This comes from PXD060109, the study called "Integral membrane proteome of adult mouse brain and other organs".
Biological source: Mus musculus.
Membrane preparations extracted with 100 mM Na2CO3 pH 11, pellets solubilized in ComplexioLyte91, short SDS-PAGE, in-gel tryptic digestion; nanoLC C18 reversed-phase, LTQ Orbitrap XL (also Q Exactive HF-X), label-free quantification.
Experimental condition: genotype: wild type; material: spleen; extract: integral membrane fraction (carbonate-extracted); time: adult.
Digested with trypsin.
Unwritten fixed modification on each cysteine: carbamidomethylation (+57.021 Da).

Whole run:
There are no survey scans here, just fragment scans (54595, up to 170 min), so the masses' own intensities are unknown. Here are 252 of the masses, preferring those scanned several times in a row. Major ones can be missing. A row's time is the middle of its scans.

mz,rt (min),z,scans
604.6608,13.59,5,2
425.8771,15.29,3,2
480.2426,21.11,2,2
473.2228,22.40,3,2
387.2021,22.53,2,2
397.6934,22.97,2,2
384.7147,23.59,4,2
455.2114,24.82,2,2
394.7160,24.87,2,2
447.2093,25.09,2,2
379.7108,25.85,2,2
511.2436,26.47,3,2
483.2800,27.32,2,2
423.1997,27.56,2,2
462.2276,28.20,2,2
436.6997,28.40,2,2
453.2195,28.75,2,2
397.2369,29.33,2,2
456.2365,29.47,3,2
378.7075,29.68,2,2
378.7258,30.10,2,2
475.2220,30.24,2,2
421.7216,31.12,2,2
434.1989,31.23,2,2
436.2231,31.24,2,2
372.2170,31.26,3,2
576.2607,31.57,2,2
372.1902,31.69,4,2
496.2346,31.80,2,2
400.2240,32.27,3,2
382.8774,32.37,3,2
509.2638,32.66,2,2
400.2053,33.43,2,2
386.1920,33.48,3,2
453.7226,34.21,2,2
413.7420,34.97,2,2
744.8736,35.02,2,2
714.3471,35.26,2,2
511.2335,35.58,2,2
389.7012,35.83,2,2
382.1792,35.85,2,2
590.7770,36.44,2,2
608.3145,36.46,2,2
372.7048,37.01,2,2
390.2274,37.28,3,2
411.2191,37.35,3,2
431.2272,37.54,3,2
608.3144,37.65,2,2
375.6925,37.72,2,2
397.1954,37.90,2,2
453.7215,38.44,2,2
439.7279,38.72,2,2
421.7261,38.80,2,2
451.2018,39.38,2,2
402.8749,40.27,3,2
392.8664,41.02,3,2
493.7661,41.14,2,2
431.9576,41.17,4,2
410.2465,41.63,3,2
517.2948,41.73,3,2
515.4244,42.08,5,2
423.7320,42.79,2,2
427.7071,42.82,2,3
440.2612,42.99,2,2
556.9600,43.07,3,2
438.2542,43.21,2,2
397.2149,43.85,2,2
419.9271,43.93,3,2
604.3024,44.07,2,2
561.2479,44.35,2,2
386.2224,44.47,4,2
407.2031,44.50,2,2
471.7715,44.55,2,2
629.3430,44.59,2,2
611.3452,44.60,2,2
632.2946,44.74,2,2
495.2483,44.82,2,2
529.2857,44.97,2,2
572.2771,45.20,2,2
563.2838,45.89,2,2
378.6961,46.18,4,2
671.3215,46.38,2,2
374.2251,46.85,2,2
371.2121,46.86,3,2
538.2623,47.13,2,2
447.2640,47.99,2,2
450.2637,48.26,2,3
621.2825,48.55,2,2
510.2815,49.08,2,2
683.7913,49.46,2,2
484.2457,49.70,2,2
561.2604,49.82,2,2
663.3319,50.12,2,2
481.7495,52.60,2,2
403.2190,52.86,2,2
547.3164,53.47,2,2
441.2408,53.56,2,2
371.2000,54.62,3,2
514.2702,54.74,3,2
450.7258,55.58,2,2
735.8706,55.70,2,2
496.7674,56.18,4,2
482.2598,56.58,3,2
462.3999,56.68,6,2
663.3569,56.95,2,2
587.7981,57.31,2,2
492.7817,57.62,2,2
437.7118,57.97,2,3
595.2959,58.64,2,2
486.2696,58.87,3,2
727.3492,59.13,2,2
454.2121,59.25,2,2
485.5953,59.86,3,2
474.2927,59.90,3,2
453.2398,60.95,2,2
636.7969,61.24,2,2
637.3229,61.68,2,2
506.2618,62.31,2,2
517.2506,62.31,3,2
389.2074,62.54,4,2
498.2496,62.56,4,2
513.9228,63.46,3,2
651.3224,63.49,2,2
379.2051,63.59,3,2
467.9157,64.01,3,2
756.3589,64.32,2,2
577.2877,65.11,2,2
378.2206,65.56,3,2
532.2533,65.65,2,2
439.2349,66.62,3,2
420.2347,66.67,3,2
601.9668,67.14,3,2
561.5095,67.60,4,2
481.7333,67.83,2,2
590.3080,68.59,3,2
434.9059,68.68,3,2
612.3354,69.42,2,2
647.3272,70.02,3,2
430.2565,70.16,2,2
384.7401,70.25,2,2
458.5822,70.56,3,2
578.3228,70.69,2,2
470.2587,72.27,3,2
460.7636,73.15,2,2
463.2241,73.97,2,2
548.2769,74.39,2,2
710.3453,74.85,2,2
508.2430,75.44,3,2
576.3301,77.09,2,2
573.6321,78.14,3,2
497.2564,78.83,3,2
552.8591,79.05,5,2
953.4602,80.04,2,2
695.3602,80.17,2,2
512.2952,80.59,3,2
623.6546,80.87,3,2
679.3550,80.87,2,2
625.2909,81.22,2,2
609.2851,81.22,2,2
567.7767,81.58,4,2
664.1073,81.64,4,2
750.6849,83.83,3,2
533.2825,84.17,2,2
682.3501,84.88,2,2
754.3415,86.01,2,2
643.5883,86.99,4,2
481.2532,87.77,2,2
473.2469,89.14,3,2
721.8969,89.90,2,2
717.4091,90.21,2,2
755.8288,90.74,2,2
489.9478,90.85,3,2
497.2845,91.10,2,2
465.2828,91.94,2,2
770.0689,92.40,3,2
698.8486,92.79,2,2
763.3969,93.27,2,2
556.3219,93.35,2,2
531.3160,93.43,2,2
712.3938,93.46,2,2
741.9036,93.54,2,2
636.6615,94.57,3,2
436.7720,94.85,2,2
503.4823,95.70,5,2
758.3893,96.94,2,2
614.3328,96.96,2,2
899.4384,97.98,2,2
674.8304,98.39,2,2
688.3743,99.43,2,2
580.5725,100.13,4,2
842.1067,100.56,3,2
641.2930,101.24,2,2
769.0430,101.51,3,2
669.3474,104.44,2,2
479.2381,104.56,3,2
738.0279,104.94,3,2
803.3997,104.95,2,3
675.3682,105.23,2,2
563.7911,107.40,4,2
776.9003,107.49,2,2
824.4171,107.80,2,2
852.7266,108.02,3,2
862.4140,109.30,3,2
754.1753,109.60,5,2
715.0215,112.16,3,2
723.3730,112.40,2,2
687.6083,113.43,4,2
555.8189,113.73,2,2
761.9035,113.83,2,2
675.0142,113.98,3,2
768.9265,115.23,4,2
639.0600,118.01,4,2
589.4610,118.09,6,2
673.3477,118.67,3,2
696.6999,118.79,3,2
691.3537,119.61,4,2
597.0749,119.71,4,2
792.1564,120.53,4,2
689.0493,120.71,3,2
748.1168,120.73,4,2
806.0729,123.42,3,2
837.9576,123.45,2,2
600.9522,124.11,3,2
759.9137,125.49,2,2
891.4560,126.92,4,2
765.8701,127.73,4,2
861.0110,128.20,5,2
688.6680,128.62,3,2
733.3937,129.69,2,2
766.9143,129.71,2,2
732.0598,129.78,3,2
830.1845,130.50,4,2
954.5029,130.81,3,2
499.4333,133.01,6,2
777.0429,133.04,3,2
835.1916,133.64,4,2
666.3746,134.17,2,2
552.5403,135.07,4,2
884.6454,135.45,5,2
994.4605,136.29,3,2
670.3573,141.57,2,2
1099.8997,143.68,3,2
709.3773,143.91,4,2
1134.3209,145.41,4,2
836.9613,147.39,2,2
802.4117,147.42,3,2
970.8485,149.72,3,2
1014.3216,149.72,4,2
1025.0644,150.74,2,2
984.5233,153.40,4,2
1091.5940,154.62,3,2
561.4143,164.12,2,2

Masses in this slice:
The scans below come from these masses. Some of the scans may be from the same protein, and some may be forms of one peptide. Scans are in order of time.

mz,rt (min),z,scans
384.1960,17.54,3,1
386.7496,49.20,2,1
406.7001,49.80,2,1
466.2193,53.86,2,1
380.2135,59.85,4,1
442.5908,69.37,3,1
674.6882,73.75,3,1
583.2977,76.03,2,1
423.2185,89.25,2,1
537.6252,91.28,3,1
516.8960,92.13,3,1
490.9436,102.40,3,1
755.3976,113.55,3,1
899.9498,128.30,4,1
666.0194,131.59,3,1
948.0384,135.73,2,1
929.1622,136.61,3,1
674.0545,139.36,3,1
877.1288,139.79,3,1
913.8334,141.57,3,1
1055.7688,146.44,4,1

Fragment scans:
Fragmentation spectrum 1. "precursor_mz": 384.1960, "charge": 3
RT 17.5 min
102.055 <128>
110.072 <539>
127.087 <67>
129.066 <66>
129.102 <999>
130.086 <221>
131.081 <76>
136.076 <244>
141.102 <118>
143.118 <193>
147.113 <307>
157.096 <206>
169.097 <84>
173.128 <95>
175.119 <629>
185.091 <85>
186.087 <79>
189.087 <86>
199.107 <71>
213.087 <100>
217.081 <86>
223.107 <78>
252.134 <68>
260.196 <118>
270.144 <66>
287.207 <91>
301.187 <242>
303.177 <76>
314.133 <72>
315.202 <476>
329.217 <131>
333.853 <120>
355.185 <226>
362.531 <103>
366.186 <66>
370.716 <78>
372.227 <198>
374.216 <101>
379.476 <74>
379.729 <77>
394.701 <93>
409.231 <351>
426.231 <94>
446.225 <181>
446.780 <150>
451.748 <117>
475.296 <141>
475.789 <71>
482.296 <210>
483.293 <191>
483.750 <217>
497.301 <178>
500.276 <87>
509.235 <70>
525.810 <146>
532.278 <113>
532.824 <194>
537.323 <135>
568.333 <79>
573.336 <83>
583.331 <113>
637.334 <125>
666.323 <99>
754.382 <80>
Marked peaks: 147.113 y1; 509.235 y4; 637.334 y5; 426.231 y7(2+); 483.750 y8(2+); 532.278 y9(2+); 355.185 y9(3+); 185.091 b2; 129.102 y1-H2O; 130.086 y1-NH3; 573.336 y5-CH4SO; 451.748 y8-CH4SO(2+); 500.276 y9-CH4SO(2+); 157.096 a2
Suggested sequence: SPDTIKQM(ox)SK [fairly confident]
Protein: BOS complex subunit NOMO1 (Nomo1, Q6GQT9)

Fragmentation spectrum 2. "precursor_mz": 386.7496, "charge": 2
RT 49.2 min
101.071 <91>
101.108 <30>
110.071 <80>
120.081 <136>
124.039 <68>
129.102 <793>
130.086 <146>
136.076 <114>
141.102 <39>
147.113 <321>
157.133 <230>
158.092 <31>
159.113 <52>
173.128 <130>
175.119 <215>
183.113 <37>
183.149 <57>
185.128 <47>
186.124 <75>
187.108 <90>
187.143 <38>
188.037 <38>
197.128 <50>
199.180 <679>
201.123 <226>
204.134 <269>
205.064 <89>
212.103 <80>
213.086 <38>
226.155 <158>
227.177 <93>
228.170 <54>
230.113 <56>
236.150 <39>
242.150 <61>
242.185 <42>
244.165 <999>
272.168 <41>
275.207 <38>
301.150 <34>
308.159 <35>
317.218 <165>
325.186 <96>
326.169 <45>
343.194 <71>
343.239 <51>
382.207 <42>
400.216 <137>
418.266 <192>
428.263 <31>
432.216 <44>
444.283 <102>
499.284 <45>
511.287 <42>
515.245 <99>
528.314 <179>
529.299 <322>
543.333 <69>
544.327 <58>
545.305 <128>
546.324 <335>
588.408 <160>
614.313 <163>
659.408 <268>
Marked peaks: 147.113 y1; 204.134 y2; 317.218 y3; 418.266 y4; 546.324 y5; 659.408 y6; 227.177 b2; 129.102 y1-H2O; 130.086 y1-NH3; 186.124 y2-H2O; 187.108 y2-NH3; 201.123 y4-NH3(2+); 528.314 y5-H2O; 529.299 y5-NH3; 199.180 a2; 400.216 internal QTIG; 101.071 Q immonium; 101.108 K immonium
Suggested sequence: LLQTIGK [confident]
Protein: Tyrosine-protein kinase CSK (Csk, P41241)

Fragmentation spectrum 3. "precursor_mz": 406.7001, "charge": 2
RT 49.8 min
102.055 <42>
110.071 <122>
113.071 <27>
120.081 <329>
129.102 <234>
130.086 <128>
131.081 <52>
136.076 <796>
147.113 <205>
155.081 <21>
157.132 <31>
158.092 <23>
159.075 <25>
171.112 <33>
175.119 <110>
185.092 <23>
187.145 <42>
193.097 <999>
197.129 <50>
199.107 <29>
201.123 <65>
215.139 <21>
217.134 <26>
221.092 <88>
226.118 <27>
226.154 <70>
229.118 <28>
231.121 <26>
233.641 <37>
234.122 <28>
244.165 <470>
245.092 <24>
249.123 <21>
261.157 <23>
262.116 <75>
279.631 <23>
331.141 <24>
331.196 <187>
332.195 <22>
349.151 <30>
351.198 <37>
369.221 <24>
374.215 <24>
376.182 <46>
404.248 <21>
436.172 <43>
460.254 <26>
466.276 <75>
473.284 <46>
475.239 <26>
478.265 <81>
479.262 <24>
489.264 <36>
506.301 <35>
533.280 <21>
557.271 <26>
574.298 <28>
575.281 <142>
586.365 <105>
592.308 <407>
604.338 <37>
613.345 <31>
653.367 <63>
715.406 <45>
Marked peaks: 147.113 y1; 244.165 y2; 331.196 y3; 478.265 y4; 592.308 y5; 221.092 b2; 129.102 y1-H2O; 130.086 y1-NH3; 226.154 y2-H2O; 460.254 y4-H2O; 231.121 y4-NH3(2+); 574.298 y5-H2O; 575.281 y5-NH3; 193.097 a2; 185.092 internal SP; 234.122 internal NF-CO; 262.116 internal NF; 331.141 internal NFS-H2O; 349.151 internal NFS; 120.081 F immonium; 136.076 Y immonium
Suggested sequence: GYNFSPK [confident]
Protein: Glutathione hydrolase 1 proenzyme (Ggt1, Q60928)

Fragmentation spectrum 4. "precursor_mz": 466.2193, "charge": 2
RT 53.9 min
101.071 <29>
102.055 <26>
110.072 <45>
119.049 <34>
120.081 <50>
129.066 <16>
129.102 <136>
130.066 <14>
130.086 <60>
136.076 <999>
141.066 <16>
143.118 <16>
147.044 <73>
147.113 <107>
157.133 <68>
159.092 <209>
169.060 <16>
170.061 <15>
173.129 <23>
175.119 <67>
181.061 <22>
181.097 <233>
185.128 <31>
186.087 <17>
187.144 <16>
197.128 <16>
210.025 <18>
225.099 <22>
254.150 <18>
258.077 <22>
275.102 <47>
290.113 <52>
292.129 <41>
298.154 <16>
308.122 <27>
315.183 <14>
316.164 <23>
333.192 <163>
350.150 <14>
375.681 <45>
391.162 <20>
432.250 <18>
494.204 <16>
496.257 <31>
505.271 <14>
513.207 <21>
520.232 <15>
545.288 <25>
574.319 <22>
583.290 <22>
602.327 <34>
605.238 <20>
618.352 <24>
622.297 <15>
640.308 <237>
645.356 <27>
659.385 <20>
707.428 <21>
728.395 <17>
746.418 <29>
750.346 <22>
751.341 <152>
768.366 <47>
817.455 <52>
Marked peaks: 147.113 y1; 333.192 y2; 496.257 y3; 583.290 y4; 640.308 y5; 768.366 y6; 292.129 b2; 129.102 y1-H2O; 130.086 y1-NH3; 315.183 y2-H2O; 316.164 y2-NH3; 622.297 y5-H2O; 751.341 y6-NH3; 375.681 y6-H2O(2+); 275.102 b2-NH3; 186.087 internal QG; 290.113 internal GSY-H2O; 308.122 internal GSY; 350.150 internal YW; 494.204 internal GSYW; 101.071 Q immonium; 136.076 Y immonium; 159.092 W immonium
Suggested sequence: YQGSYWK [confident]
Protein: Stimulator of interferon genes protein (Sting1, Q3TBT3)

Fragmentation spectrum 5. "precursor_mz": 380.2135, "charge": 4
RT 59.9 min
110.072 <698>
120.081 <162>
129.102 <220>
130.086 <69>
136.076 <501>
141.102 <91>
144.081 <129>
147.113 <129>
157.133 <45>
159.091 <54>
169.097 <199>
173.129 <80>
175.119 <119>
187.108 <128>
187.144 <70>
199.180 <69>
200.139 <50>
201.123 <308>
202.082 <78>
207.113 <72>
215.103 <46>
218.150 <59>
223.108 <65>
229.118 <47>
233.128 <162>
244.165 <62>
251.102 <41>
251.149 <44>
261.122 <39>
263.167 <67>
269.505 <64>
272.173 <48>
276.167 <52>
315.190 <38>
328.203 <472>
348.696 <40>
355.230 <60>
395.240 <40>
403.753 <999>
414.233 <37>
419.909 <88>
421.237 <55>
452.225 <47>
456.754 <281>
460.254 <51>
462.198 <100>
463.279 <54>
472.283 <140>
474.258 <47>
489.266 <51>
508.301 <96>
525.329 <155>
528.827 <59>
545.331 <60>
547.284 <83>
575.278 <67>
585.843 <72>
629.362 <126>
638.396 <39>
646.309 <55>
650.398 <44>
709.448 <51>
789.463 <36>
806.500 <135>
Marked peaks: 175.119 y1; 272.173 y2; 525.329 y4; 263.167 y4(2+); 709.448 y6; 355.230 y6(2+); 806.500 y7; 403.753 y7(2+); 269.505 y7(3+); 472.283 y8(2+); 315.190 y8(3+); 528.827 y9(2+); 585.843 y10(2+); 629.362 y11(2+); 419.909 y11(3+); 474.258 y12(3+); 261.122 b2; 462.198 b4; 575.278 b5; 508.301 y4-NH3; 789.463 y7-NH3; 395.240 y7-NH3(2+); 233.128 a2; 547.284 a5; 141.102 internal PA-CO; 169.097 internal PA; 202.082 internal SN; 223.108 internal YS-CO; 251.102 internal YS; 251.149 internal LH; 452.225 internal SNLH; 110.072 H immonium; 136.076 Y immonium
Suggested sequence: PYSNLHPAIPRPR [confident]
Protein: Stimulator of interferon genes protein (Sting1, Q3TBT3)

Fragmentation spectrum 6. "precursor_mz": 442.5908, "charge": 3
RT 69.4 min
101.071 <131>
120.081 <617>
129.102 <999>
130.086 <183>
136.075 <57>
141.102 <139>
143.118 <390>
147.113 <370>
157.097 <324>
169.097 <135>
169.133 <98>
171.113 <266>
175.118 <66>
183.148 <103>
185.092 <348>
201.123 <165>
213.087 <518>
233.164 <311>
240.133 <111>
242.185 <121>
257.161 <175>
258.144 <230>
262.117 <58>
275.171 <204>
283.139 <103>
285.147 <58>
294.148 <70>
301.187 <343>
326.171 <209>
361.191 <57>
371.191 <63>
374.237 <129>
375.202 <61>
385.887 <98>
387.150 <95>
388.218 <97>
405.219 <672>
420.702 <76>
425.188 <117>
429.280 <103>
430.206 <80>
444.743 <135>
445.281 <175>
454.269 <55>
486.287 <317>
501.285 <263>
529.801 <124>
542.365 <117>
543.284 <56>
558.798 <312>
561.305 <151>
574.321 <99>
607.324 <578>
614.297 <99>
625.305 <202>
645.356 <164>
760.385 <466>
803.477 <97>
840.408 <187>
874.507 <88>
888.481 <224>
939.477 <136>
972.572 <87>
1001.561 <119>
Marked peaks: 147.113 y1; 301.187 y3; 429.280 y4; 542.365 y5; 803.477 y7; 874.507 y8; 486.287 y9(2+); 529.801 y10(2+); 385.887 y11(3+); 171.113 b2; 129.102 y1-H2O; 130.086 y1-NH3; 143.118 a2; 283.139 internal PAN; 375.202 internal NFI; 430.206 internal PANF; 120.081 F immonium
Suggested sequence: VAPSPANFIKPGK [confident]
Protein: Glutathione hydrolase 1 proenzyme (Ggt1, Q60928)
Likely interfering peptide: LPDLKDAEAVQK (3+), giving 275.171 y2; 326.171 b3; 374.237 y3; 574.321 y5; 645.356 y6; 760.385 y7; 888.481 y8; 1001.561 y9

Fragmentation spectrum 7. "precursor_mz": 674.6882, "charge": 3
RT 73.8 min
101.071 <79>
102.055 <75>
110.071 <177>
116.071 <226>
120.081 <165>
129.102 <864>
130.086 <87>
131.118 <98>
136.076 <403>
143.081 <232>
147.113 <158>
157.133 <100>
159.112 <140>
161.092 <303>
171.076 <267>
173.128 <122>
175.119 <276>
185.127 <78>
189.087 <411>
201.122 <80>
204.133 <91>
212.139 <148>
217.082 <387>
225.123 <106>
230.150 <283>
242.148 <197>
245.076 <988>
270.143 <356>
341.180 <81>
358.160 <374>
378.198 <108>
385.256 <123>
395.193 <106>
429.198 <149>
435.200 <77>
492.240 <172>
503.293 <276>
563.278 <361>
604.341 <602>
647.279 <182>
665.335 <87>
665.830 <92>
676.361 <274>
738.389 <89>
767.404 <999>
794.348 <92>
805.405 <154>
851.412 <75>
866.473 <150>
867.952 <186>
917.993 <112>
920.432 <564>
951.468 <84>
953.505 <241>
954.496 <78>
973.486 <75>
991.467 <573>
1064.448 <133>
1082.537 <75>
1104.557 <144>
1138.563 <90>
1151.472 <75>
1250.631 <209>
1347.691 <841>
Marked peaks: 175.119 y1; 503.293 y4; 604.341 y5; 767.404 y6; 866.473 y7; 953.505 y8; 1082.537 y9; 1250.631 y11; 1347.691 y12; 738.389 y13(2+); 867.952 y16(2+); 189.087 b2; 665.830 y12-NH3(2+); 171.076 b2-H2O; 270.143 b3-H2O; 378.198 b8-NH3(2+); 1138.563 b12-H2O; 161.092 a2; 173.128 internal TV-CO; 201.122 internal TV; 212.139 internal TK-H2O; 217.082 internal ES; 230.150 internal TK; 242.148 internal LQ; 395.193 internal PPAE; 101.071 Q immonium; 102.055 E immonium; 136.076 Y immonium
Suggested sequence: STVGTTKPPAESVYTSLQR [confident]
Protein: NFAT activation molecule 1 (Nfam1, Q8R4V1)

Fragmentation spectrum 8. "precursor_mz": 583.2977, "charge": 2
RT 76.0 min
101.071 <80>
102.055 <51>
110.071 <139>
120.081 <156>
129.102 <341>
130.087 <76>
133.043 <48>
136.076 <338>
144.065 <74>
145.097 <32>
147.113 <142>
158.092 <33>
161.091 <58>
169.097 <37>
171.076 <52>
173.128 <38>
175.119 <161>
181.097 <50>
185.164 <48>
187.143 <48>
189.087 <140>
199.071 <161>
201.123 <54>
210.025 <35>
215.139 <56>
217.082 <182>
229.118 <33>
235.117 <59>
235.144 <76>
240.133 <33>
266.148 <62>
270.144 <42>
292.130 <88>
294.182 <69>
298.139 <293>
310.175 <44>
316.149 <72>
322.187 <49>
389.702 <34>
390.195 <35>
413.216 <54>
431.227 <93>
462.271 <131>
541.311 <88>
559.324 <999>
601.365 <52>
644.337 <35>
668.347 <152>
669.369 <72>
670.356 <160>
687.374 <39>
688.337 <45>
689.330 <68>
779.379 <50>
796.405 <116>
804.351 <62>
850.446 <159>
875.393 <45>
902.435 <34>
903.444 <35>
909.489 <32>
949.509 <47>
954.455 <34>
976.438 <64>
Marked peaks: 147.113 y1; 294.182 y2; 462.271 y4; 559.324 y5; 687.374 y6; 850.446 y7; 949.509 y8; 217.082 b2; 316.149 b3; 129.102 y1-H2O; 130.087 y1-NH3; 670.356 y6-NH3; 199.071 b2-H2O; 298.139 b3-H2O; 189.087 a2; 169.097 internal PA; 173.128 internal TV-CO; 201.123 internal TV; 266.148 internal PPA; 292.130 internal YQ; 413.216 internal PPAF; 101.071 Q immonium; 120.081 F immonium; 136.076 Y immonium
Suggested sequence: DTVYQPPAFK [confident]
Protein: NFAT activation molecule 1 (Nfam1, Q8R4V1)

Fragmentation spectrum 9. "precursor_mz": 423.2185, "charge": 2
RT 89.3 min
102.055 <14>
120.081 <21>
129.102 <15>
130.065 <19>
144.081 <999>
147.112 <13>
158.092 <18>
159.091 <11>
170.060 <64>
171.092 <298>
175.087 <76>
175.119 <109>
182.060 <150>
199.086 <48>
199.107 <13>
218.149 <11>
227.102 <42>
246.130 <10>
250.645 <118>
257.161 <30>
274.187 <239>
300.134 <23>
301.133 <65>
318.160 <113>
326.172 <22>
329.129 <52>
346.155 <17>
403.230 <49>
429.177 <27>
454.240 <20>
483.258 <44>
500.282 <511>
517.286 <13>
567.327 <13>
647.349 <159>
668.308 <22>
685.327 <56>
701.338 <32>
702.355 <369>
Marked peaks: 175.119 y1; 274.187 y2; 403.230 y3; 500.282 y4; 250.645 y4(2+); 346.155 b3; 158.092 y1-NH3; 257.161 y2-NH3; 483.258 y4-NH3; 329.129 b3-NH3; 318.160 a3; 326.172 internal PEV; 102.055 E immonium
Suggested sequence: GKCPEVR [fairly confident]
Protein: Ankyrin repeat domain 48 (Ankrd48, D3Z4K0)

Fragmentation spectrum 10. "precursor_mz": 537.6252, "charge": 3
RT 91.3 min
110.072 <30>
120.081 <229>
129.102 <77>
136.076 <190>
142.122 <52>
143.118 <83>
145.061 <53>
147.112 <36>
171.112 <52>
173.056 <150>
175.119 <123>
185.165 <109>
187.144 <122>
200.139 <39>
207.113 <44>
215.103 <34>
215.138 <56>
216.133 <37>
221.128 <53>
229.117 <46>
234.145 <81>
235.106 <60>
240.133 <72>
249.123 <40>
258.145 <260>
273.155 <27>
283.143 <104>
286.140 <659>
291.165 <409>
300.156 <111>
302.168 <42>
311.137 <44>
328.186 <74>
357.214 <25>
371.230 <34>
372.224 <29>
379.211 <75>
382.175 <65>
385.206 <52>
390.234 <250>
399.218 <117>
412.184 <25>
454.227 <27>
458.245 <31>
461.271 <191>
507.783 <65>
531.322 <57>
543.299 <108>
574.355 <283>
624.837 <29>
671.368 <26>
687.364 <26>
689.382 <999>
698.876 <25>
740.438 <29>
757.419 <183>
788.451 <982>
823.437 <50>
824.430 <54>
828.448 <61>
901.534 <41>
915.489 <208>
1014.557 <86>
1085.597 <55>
Marked peaks: no ion series assigned
Suggested sequence: no reliable match
Some peaks fit a peptide that may have been co-isolated: DGLVDLAVGSK (2+), giving 147.112 y1; 173.056 b2; 234.145 y2; 286.140 b3; 291.165 y3; 385.206 b4; 390.234 y4; 461.271 y5; 574.355 y6; 689.382 y7; 788.451 y8; 901.534 y9

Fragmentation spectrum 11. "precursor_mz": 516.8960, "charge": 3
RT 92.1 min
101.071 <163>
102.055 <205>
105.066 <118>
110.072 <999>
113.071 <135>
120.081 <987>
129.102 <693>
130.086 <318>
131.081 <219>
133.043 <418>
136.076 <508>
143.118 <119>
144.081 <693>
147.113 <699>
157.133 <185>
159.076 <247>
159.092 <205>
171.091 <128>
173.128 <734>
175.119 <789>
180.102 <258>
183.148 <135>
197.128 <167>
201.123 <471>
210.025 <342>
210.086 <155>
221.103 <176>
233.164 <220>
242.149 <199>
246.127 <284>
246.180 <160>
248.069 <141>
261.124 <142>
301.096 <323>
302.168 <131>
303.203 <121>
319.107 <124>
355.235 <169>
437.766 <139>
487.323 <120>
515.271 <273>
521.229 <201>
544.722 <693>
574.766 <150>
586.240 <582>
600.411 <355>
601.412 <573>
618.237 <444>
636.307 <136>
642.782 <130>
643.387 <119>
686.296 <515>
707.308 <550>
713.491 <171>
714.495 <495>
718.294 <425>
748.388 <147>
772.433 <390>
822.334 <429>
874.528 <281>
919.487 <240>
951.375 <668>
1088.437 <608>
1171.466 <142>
Marked peaks: 175.119 y1; 521.229 y3; 707.308 y4; 822.334 y5; 951.375 y6; 1088.437 y7; 544.722 y7(2+); 618.237 y8(2+); 718.294 y10(2+); 201.123 b2; 1171.466 y8-CH4SO; 586.240 y8-CH4SO(2+); 686.296 y10-CH4SO(2+); 173.128 a2; 102.055 E immonium; 110.072 H immonium; 133.043 C(cam) immonium; 159.092 W immonium
Suggested sequence: ISIM(ox)HEDWCWR [confident]
Protein: BOS complex subunit NOMO1 (Nomo1, Q6GQT9)

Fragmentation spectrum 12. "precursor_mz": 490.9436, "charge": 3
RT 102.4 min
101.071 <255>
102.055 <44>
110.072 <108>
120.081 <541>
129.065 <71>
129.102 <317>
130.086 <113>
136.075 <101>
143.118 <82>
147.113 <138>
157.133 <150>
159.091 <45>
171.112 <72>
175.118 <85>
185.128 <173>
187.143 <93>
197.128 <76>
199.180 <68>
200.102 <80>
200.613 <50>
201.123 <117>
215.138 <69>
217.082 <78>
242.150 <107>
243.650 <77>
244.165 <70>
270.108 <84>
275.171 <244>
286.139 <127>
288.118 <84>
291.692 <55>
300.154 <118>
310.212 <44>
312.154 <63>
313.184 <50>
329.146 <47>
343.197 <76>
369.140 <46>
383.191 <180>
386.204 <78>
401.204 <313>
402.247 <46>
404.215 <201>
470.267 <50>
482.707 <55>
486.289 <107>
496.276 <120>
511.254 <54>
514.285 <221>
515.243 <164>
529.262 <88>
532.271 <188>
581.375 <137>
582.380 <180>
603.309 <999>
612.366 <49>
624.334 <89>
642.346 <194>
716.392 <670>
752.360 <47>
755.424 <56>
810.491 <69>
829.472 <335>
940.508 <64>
Marked peaks: 147.113 y1; 275.171 y3; 404.215 y4; 532.271 y5; 603.309 y6; 716.392 y7; 829.472 y8; 185.128 b2; 300.154 b3; 401.204 b4; 514.285 b5; 642.346 b6; 755.424 b7; 129.102 y1-H2O; 130.086 y1-NH3; 201.123 y2-NH3; 386.204 y4-H2O; 515.243 y5-NH3; 940.508 y9-NH3; 470.267 y9-H2O(2+); 383.191 b4-H2O; 496.276 b5-H2O; 624.334 b6-H2O; 157.133 a2; 486.289 a5; 129.065 internal GA; 187.143 internal TL-CO; 197.128 internal TL-H2O; 200.102 internal AQ; 215.138 internal TL; 217.082 internal DT; 242.150 internal LQ; 270.108 internal ADT-H2O; 288.118 internal ADT; 313.184 internal LAQ; 329.146 internal AQE; 343.197 internal TLQ; 101.071 Q immonium; 102.055 E immonium
Suggested sequence: LADTLQILAQEGAK [confident]
Protein: Glutathione hydrolase 1 proenzyme (Ggt1, Q60928)

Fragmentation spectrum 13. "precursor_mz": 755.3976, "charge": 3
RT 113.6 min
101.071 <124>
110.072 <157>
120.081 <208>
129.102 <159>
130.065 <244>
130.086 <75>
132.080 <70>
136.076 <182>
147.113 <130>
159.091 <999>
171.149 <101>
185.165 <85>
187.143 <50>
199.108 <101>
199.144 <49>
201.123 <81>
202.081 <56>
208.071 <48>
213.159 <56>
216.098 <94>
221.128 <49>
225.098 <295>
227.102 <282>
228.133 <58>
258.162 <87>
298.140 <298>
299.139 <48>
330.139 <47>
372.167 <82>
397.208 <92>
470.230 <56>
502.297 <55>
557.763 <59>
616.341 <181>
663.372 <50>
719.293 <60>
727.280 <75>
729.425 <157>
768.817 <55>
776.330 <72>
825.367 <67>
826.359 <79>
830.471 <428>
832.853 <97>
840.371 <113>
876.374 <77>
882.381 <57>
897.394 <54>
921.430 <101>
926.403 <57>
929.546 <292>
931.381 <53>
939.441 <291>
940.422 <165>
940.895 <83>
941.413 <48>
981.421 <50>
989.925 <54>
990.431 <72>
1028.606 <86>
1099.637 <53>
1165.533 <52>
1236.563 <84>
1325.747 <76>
Marked peaks: 147.113 y1; 502.297 y4; 616.341 y5; 729.425 y6; 830.471 y7; 929.546 y8; 1028.606 y9; 1099.637 y10; 1325.747 y12; 663.372 y12(2+); 213.159 b2; 840.371 b9; 939.441 b10; 1165.533 b12; 1236.563 b13; 129.102 y1-H2O; 130.086 y1-NH3; 921.430 b10-H2O; 185.165 a2; 298.140 internal PEA; 397.208 internal VPEA; 101.071 Q immonium
Suggested sequence: VLN(deam)GPDGEGVPEAVVTLNNQIK [fairly confident]
Protein: BOS complex subunit NOMO1 (Nomo1, Q6GQT9)

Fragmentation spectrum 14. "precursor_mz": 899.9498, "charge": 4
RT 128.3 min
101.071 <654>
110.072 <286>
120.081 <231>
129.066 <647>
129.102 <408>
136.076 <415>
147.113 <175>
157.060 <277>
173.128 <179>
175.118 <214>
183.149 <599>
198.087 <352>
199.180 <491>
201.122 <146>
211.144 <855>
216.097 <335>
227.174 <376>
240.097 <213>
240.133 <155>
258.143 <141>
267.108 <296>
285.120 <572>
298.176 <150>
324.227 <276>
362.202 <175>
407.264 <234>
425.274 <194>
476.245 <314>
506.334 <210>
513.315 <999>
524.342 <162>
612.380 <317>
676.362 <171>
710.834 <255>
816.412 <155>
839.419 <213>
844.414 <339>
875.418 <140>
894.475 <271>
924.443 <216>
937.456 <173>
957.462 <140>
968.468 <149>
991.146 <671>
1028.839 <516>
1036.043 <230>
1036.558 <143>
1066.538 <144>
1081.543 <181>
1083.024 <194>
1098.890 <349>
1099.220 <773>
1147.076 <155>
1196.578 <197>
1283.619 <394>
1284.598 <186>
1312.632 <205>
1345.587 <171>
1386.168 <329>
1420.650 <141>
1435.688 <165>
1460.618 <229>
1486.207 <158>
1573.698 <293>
Marked peaks: 147.113 y1; 362.202 y3; 476.245 y4; 676.362 y6; 839.419 y7; 968.468 y8; 1081.543 y9; 1196.578 y10; 1283.619 y11; 1420.650 y12; 710.834 y12(2+); 844.414 y15(2+); 937.456 y17(2+); 1083.024 y20(2+); 1147.076 y21(2+); 1312.632 y24(2+); 875.418 y24(3+); 1386.168 y25(2+); 924.443 y25(3+); 1435.688 y26(2+); 957.462 y26(3+); 1486.207 y27(2+); 991.146 y27(3+); 1028.839 y28(3+); 1066.538 y29(3+); 1098.890 y30(3+); 129.066 b2; 216.097 b3; 129.102 y1-H2O; 258.143 y2-NH3; 198.087 b3-H2O; 285.120 b4-H2O; 101.071 a2; 173.128 internal TV-CO; 183.149 internal PL-CO; 199.180 internal LI-CO; 201.122 internal TV; 211.144 internal PL; 227.174 internal LI; 298.176 internal SPL; 324.227 internal PLI; 425.274 internal PLIT; 524.342 internal PLITV; 110.072 H immonium; 120.081 F immonium; 136.076 Y immonium; 1099.220 y30(3+)+i
Suggested sequence: GASSPLITVFTDDKGAYSVGPLHSDLEYTVNSQK [confident]
Protein: BOS complex subunit NOMO1 (Nomo1, Q6GQT9)

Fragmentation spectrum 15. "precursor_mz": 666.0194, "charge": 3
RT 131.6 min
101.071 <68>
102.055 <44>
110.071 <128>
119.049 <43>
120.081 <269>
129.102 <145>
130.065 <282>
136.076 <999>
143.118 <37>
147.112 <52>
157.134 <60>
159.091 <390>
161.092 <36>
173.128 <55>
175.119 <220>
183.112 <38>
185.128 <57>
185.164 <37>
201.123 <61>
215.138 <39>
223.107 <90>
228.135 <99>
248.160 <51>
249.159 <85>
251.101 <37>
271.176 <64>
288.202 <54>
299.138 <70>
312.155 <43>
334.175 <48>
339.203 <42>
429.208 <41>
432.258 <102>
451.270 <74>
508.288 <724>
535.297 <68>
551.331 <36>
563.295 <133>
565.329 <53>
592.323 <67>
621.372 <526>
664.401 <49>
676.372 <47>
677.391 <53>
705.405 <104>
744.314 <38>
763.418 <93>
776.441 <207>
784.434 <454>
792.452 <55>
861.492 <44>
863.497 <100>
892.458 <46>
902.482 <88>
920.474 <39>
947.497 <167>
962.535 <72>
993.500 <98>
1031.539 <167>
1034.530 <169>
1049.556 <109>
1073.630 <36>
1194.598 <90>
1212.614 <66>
Marked peaks: 175.119 y1; 288.202 y2; 451.270 y3; 508.288 y4; 621.372 y5; 784.434 y6; 947.497 y7; 1034.530 y8; 228.135 b2; 535.297 b5; 592.323 b6; 705.405 b7; 776.441 b8; 1049.556 b10; 1212.614 b11; 271.176 y2-NH3; 1031.539 b10-H2O; 1194.598 b11-H2O; 157.134 internal LA-CO; 185.128 internal LA; 223.107 internal SY-CO; 251.101 internal SY; 334.175 internal YIG; 110.071 H immonium; 136.076 Y immonium; 159.091 W immonium
Suggested sequence: LNVAHGLAWSYYIGYLR [confident]
Protein: Stimulator of interferon genes protein (Sting1, Q3TBT3)

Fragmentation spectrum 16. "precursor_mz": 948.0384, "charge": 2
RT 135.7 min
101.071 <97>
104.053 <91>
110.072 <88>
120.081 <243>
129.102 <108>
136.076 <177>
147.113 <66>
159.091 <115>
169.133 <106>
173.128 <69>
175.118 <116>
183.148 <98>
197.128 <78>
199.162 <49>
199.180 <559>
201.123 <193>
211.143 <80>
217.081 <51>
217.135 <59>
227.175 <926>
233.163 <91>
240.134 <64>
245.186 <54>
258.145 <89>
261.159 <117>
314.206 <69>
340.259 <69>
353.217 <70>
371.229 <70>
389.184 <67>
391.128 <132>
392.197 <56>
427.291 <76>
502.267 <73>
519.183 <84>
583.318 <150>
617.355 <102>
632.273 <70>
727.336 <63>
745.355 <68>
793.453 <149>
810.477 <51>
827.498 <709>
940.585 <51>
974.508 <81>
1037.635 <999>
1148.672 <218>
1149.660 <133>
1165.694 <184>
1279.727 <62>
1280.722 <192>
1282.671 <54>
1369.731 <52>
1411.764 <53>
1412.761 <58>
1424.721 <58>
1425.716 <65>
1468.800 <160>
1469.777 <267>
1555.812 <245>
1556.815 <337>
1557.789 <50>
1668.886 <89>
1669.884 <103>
Marked peaks: 245.186 y2; 827.498 y7; 940.585 y8; 1037.635 y9; 1165.694 y10; 1280.722 y11; 1411.764 y12; 1555.812 y14; 1668.886 y15; 227.175 b2; 340.259 b3; 427.291 b4; 810.477 y7-NH3; 1148.672 y10-NH3; 199.180 a2; 173.128 internal IS-CO; 183.148 internal PL-CO; 201.123 internal IS; 211.143 internal PL; 217.081 internal TD; 240.134 internal ISG-H2O; 258.145 internal ISG; 314.206 internal LIS; 371.229 internal LISG; 389.184 internal ISGM; 391.128 internal SGMD; 583.318 internal PLRTD; 101.071 Q immonium; 104.053 M immonium; 1412.761 y12+i; 1556.815 y14+i; 1669.884 y15+i
Suggested sequence: LLISGMDQPLPLRTDLI [confident]
Protein: Stimulator of interferon genes protein (Sting1, Q3TBT3)

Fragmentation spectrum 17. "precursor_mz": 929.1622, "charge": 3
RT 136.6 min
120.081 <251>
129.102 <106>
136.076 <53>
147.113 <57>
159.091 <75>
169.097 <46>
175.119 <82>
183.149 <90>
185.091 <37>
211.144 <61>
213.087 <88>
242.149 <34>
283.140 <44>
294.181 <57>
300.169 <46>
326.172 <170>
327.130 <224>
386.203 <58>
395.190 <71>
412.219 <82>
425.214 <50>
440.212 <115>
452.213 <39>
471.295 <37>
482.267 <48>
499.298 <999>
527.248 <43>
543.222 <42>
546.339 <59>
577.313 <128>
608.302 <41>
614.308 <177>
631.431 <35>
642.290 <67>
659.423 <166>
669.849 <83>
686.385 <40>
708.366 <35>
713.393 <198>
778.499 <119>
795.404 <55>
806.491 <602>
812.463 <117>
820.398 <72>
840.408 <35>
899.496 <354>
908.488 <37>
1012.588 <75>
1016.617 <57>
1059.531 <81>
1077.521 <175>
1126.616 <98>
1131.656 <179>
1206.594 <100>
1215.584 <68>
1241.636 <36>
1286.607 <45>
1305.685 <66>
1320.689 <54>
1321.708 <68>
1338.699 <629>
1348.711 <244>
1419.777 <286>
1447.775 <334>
Marked peaks: 175.119 y1; 499.298 y4; 713.393 y6; 812.463 y7; 899.496 y8; 1012.588 y9; 1126.616 y10; 1241.636 y11; 1338.699 y12; 669.849 y12(2+); 546.339 b4; 659.423 b5; 806.491 b6; 1016.617 b8; 1131.656 b9; 1348.711 b11; 1447.775 b12; 482.267 y4-NH3; 1320.689 y12-H2O; 631.431 a5; 778.499 a6; 1419.777 a12; 183.149 internal PL-CO; 185.091 internal PD-CO; 211.144 internal PL; 213.087 internal PD; 326.172 internal PLD; 327.130 internal PDN; 440.212 internal PDNL; 471.295 internal ILFP; 527.248 internal PDNLS; 543.222 internal PLDCG; 642.290 internal PLDCGV; 120.081 F immonium; 136.076 Y immonium
Suggested sequence: RLYILFPLDCGVPDNLSVVDPNIR [confident]
Protein: Stimulator of interferon genes protein (Sting1, Q3TBT3)

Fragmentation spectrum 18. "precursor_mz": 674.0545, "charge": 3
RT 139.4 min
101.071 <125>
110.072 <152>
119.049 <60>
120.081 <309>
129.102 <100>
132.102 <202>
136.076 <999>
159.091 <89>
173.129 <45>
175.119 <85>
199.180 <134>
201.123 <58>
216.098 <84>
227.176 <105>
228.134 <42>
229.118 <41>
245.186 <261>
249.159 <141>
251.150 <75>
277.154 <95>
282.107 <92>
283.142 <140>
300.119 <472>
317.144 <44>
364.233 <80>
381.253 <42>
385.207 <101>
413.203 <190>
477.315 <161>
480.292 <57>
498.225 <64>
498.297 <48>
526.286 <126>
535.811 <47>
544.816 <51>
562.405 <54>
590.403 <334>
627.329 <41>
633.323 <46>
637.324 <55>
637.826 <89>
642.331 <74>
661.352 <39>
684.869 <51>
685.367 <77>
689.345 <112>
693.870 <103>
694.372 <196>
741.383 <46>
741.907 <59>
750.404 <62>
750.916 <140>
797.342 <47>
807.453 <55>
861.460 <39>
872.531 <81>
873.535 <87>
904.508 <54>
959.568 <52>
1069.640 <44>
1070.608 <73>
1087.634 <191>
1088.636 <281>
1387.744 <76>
Marked peaks: no ion series assigned
Suggested sequence: no confident match

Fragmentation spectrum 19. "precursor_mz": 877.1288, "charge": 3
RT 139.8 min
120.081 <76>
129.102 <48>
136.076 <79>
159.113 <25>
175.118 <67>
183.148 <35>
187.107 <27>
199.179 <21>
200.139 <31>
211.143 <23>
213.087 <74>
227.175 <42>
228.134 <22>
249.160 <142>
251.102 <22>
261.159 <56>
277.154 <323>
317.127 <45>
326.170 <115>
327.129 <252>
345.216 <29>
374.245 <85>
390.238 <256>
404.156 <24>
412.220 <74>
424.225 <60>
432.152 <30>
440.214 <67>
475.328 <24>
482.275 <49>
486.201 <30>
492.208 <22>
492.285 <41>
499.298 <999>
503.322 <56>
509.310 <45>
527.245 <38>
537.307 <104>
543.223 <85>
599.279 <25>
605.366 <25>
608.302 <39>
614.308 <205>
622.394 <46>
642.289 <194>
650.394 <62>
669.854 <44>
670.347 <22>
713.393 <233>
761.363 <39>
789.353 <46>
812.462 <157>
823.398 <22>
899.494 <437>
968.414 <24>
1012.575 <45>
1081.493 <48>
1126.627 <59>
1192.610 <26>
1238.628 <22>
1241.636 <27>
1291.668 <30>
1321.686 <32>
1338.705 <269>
Relative to scan 17, the neutral mass is about 156.10 Da lighter. Recurring here: scan 17's y6, y7, y8, y9, y10, y11, y12 and y12(2+). Moved by the same mass: that scan's b4 to 390.238 (b3 here), b5 to 503.322 (b4 here), b6 to 650.394 (b5 here), b11 to 1192.610 (b10 here), b12 to 1291.668 (b11 here).
Marked peaks: 175.118 y1; 499.298 y4; 713.393 y6; 812.462 y7; 899.494 y8; 1012.575 y9; 1126.627 y10; 1241.636 y11; 1338.705 y12; 669.854 y12(2+); 277.154 b2; 390.238 b3; 503.322 b4; 650.394 b5; 1192.610 b10; 1291.668 b11; 482.275 y4-NH3; 249.160 a2; 475.328 a4; 622.394 a5; 159.113 internal SV-CO; 183.148 internal PL-CO; 187.107 internal SV; 199.179 internal IL-CO; 200.139 internal NL-CO; 211.143 internal PL; 213.087 internal PD; 227.175 internal IL; 228.134 internal NL; 261.159 internal LF; 317.127 internal CGV; 326.170 internal PLD; 327.129 internal PDN; 374.245 internal ILF; 432.152 internal DCGV; 440.214 internal PDNL; 486.201 internal PLDC; 527.245 internal PDNLS; 537.307 internal YILF; 543.223 internal PLDCG; 642.289 internal PLDCGV; 120.081 F immonium; 136.076 Y immonium
Suggested sequence: LYILFPLDCGVPDNLSVVDPNIR [confident]
Protein: Stimulator of interferon genes protein (Sting1, Q3TBT3)

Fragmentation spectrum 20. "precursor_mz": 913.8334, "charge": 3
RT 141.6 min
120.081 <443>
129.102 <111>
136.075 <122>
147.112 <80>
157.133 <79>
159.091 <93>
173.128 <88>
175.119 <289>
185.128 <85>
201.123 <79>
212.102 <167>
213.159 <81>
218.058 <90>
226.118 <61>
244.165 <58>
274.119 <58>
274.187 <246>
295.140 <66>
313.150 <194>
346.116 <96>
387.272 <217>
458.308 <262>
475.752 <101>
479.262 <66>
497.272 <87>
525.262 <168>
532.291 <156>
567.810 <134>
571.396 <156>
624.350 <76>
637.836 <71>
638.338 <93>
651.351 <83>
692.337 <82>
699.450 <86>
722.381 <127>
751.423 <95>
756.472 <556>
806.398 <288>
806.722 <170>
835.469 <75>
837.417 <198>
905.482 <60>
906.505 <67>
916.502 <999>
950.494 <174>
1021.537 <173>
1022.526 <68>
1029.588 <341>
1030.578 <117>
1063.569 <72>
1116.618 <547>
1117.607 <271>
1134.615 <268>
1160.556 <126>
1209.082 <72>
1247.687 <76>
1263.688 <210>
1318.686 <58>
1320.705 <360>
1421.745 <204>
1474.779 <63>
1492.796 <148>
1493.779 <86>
Marked peaks: 175.119 y1; 274.187 y2; 387.272 y3; 458.308 y4; 571.396 y5; 699.450 y6; 756.472 y7; 916.502 y8; 1029.588 y9; 1116.618 y10; 1263.688 y11; 1320.705 y12; 1421.745 y13; 1492.796 y14; 185.128 b2; 497.272 b5; 722.381 b7; 835.469 b8; 906.505 b9; 1021.537 b10; 1134.615 b11; 1474.779 y14-H2O; 479.262 b5-H2O; 157.133 a2; 173.128 internal SI-CO; 201.123 internal SI; 212.102 internal PN; 213.159 internal IV; 218.058 internal CG; 226.118 internal PQ; 295.140 internal PNT-H2O; 313.150 internal PNT; 346.116 internal CGQ; 651.351 internal PNTPQL; 120.081 F immonium
Suggested sequence: IAPNTPQLADLIATGFSICGQIAIVR [confident]
Protein: BOS complex subunit NOMO1 (Nomo1, Q6GQT9)

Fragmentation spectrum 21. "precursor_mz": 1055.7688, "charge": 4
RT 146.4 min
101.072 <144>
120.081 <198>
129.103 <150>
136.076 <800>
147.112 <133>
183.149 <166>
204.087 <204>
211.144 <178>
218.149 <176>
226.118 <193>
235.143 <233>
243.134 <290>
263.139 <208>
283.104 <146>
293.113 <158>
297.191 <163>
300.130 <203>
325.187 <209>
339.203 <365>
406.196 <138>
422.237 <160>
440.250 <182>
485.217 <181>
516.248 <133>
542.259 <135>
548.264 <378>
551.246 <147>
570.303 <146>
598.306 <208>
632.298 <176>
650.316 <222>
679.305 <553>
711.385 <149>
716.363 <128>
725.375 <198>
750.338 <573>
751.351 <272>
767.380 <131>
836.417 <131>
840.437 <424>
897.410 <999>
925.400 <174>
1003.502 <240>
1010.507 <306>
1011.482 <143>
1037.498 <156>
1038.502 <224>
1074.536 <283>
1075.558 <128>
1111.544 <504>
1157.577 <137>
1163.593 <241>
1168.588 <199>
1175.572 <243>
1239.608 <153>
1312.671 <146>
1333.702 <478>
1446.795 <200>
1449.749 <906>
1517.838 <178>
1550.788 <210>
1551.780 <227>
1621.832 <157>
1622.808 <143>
Marked peaks: 147.112 y1; 218.149 y2; 548.264 y5; 679.305 y6; 750.338 y7; 897.410 y8; 1010.507 y9; 1111.544 y10; 1239.608 y11; 1449.749 y13; 725.375 y13(2+); 1550.788 y14; 1621.832 y15; 1312.671 y24(2+); 263.139 b2; 551.246 b5; 650.316 b6; 1168.588 b10; 129.103 y1-H2O; 716.363 y13-H2O(2+); 767.380 y14-NH3(2+); 632.298 b6-H2O; 925.400 b8-NH3; 1037.498 b9-H2O; 235.143 a2; 183.149 internal PL-CO; 211.144 internal PL; 226.118 internal QP; 243.134 internal EI; 293.113 internal YE; 300.130 internal NGQ; 325.187 internal PAGV; 339.203 internal PLQ; 406.196 internal YEI; 440.250 internal TPLQ; 485.217 internal PAGVC; 516.248 internal CILE; 598.306 internal PAGVCI; 101.072 Q immonium; 120.081 F immonium; 136.076 Y immonium; 1551.780 y14+i
Suggested sequence: VYSNSVYEILENGQPAGVCILEYATPLQTLFAMSQDAK [fairly confident]
Protein: Stimulator of interferon genes protein (Sting1, Q3TBT3)

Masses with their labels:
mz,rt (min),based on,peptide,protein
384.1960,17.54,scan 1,SPDTIKQM(ox)SK,Nomo1
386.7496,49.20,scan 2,LLQTIGK,Csk
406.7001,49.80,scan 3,GYNFSPK,Ggt1
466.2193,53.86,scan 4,YQGSYWK,Sting1
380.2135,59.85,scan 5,PYSNLHPAIPRPR,Sting1
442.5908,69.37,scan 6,VAPSPANFIKPGK,Ggt1
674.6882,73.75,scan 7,STVGTTKPPAESVYTSLQR,Nfam1
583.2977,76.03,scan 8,DTVYQPPAFK,Nfam1
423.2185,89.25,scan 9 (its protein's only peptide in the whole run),GKCPEVR,Ankrd48 (rests on one peptide)
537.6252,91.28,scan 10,unlabelled,-
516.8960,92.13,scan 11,ISIM(ox)HEDWCWR,Nomo1
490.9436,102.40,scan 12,LADTLQILAQEGAK,Ggt1
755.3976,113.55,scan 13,VLN(deam)GPDGEGVPEAVVTLNNQIK,Nomo1
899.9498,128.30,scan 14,GASSPLITVFTDDKGAYSVGPLHSDLEYTVNSQK,Nomo1
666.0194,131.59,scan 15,LNVAHGLAWSYYIGYLR,Sting1
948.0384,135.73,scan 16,LLISGMDQPLPLRTDLI,Sting1
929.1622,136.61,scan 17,RLYILFPLDCGVPDNLSVVDPNIR,Sting1
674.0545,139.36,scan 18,unlabelled,-
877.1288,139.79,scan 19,LYILFPLDCGVPDNLSVVDPNIR,Sting1
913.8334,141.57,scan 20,IAPNTPQLADLIATGFSICGQIAIVR,Nomo1
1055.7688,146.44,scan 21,VYSNSVYEILENGQPAGVCILEYATPLQTLFAMSQDAK,Sting1

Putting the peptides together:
- Scans 1, 11, 13, 14 and 20: 5 peptides of BOS complex subunit NOMO1 (Nomo1, Q6GQT9). These scans cover residues 327-348, 385-420, 549-559 and 814-847 of its 1214 residues.
- Scans 3, 6 and 12: 3 peptides of Glutathione hydrolase 1 proenzyme (Ggt1, Q60928). These scans cover residues 212-225, 294-300 and 434-446 of its 568 residues.
- Scans 4, 5, 15, 16, 17, 19 and 21: 7 peptides of Stimulator of interferon genes protein (Sting1, Q3TBT3). These scans cover residues 2-14, 77-83, 152-168, 196-219, 238-275 and 362-378 of its 378 residues.
- Scans 7 and 8: 2 peptides of NFAT activation molecule 1 (Nfam1, Q8R4V1). These scans cover residues 146-155 and 202-220 of its 264 residues.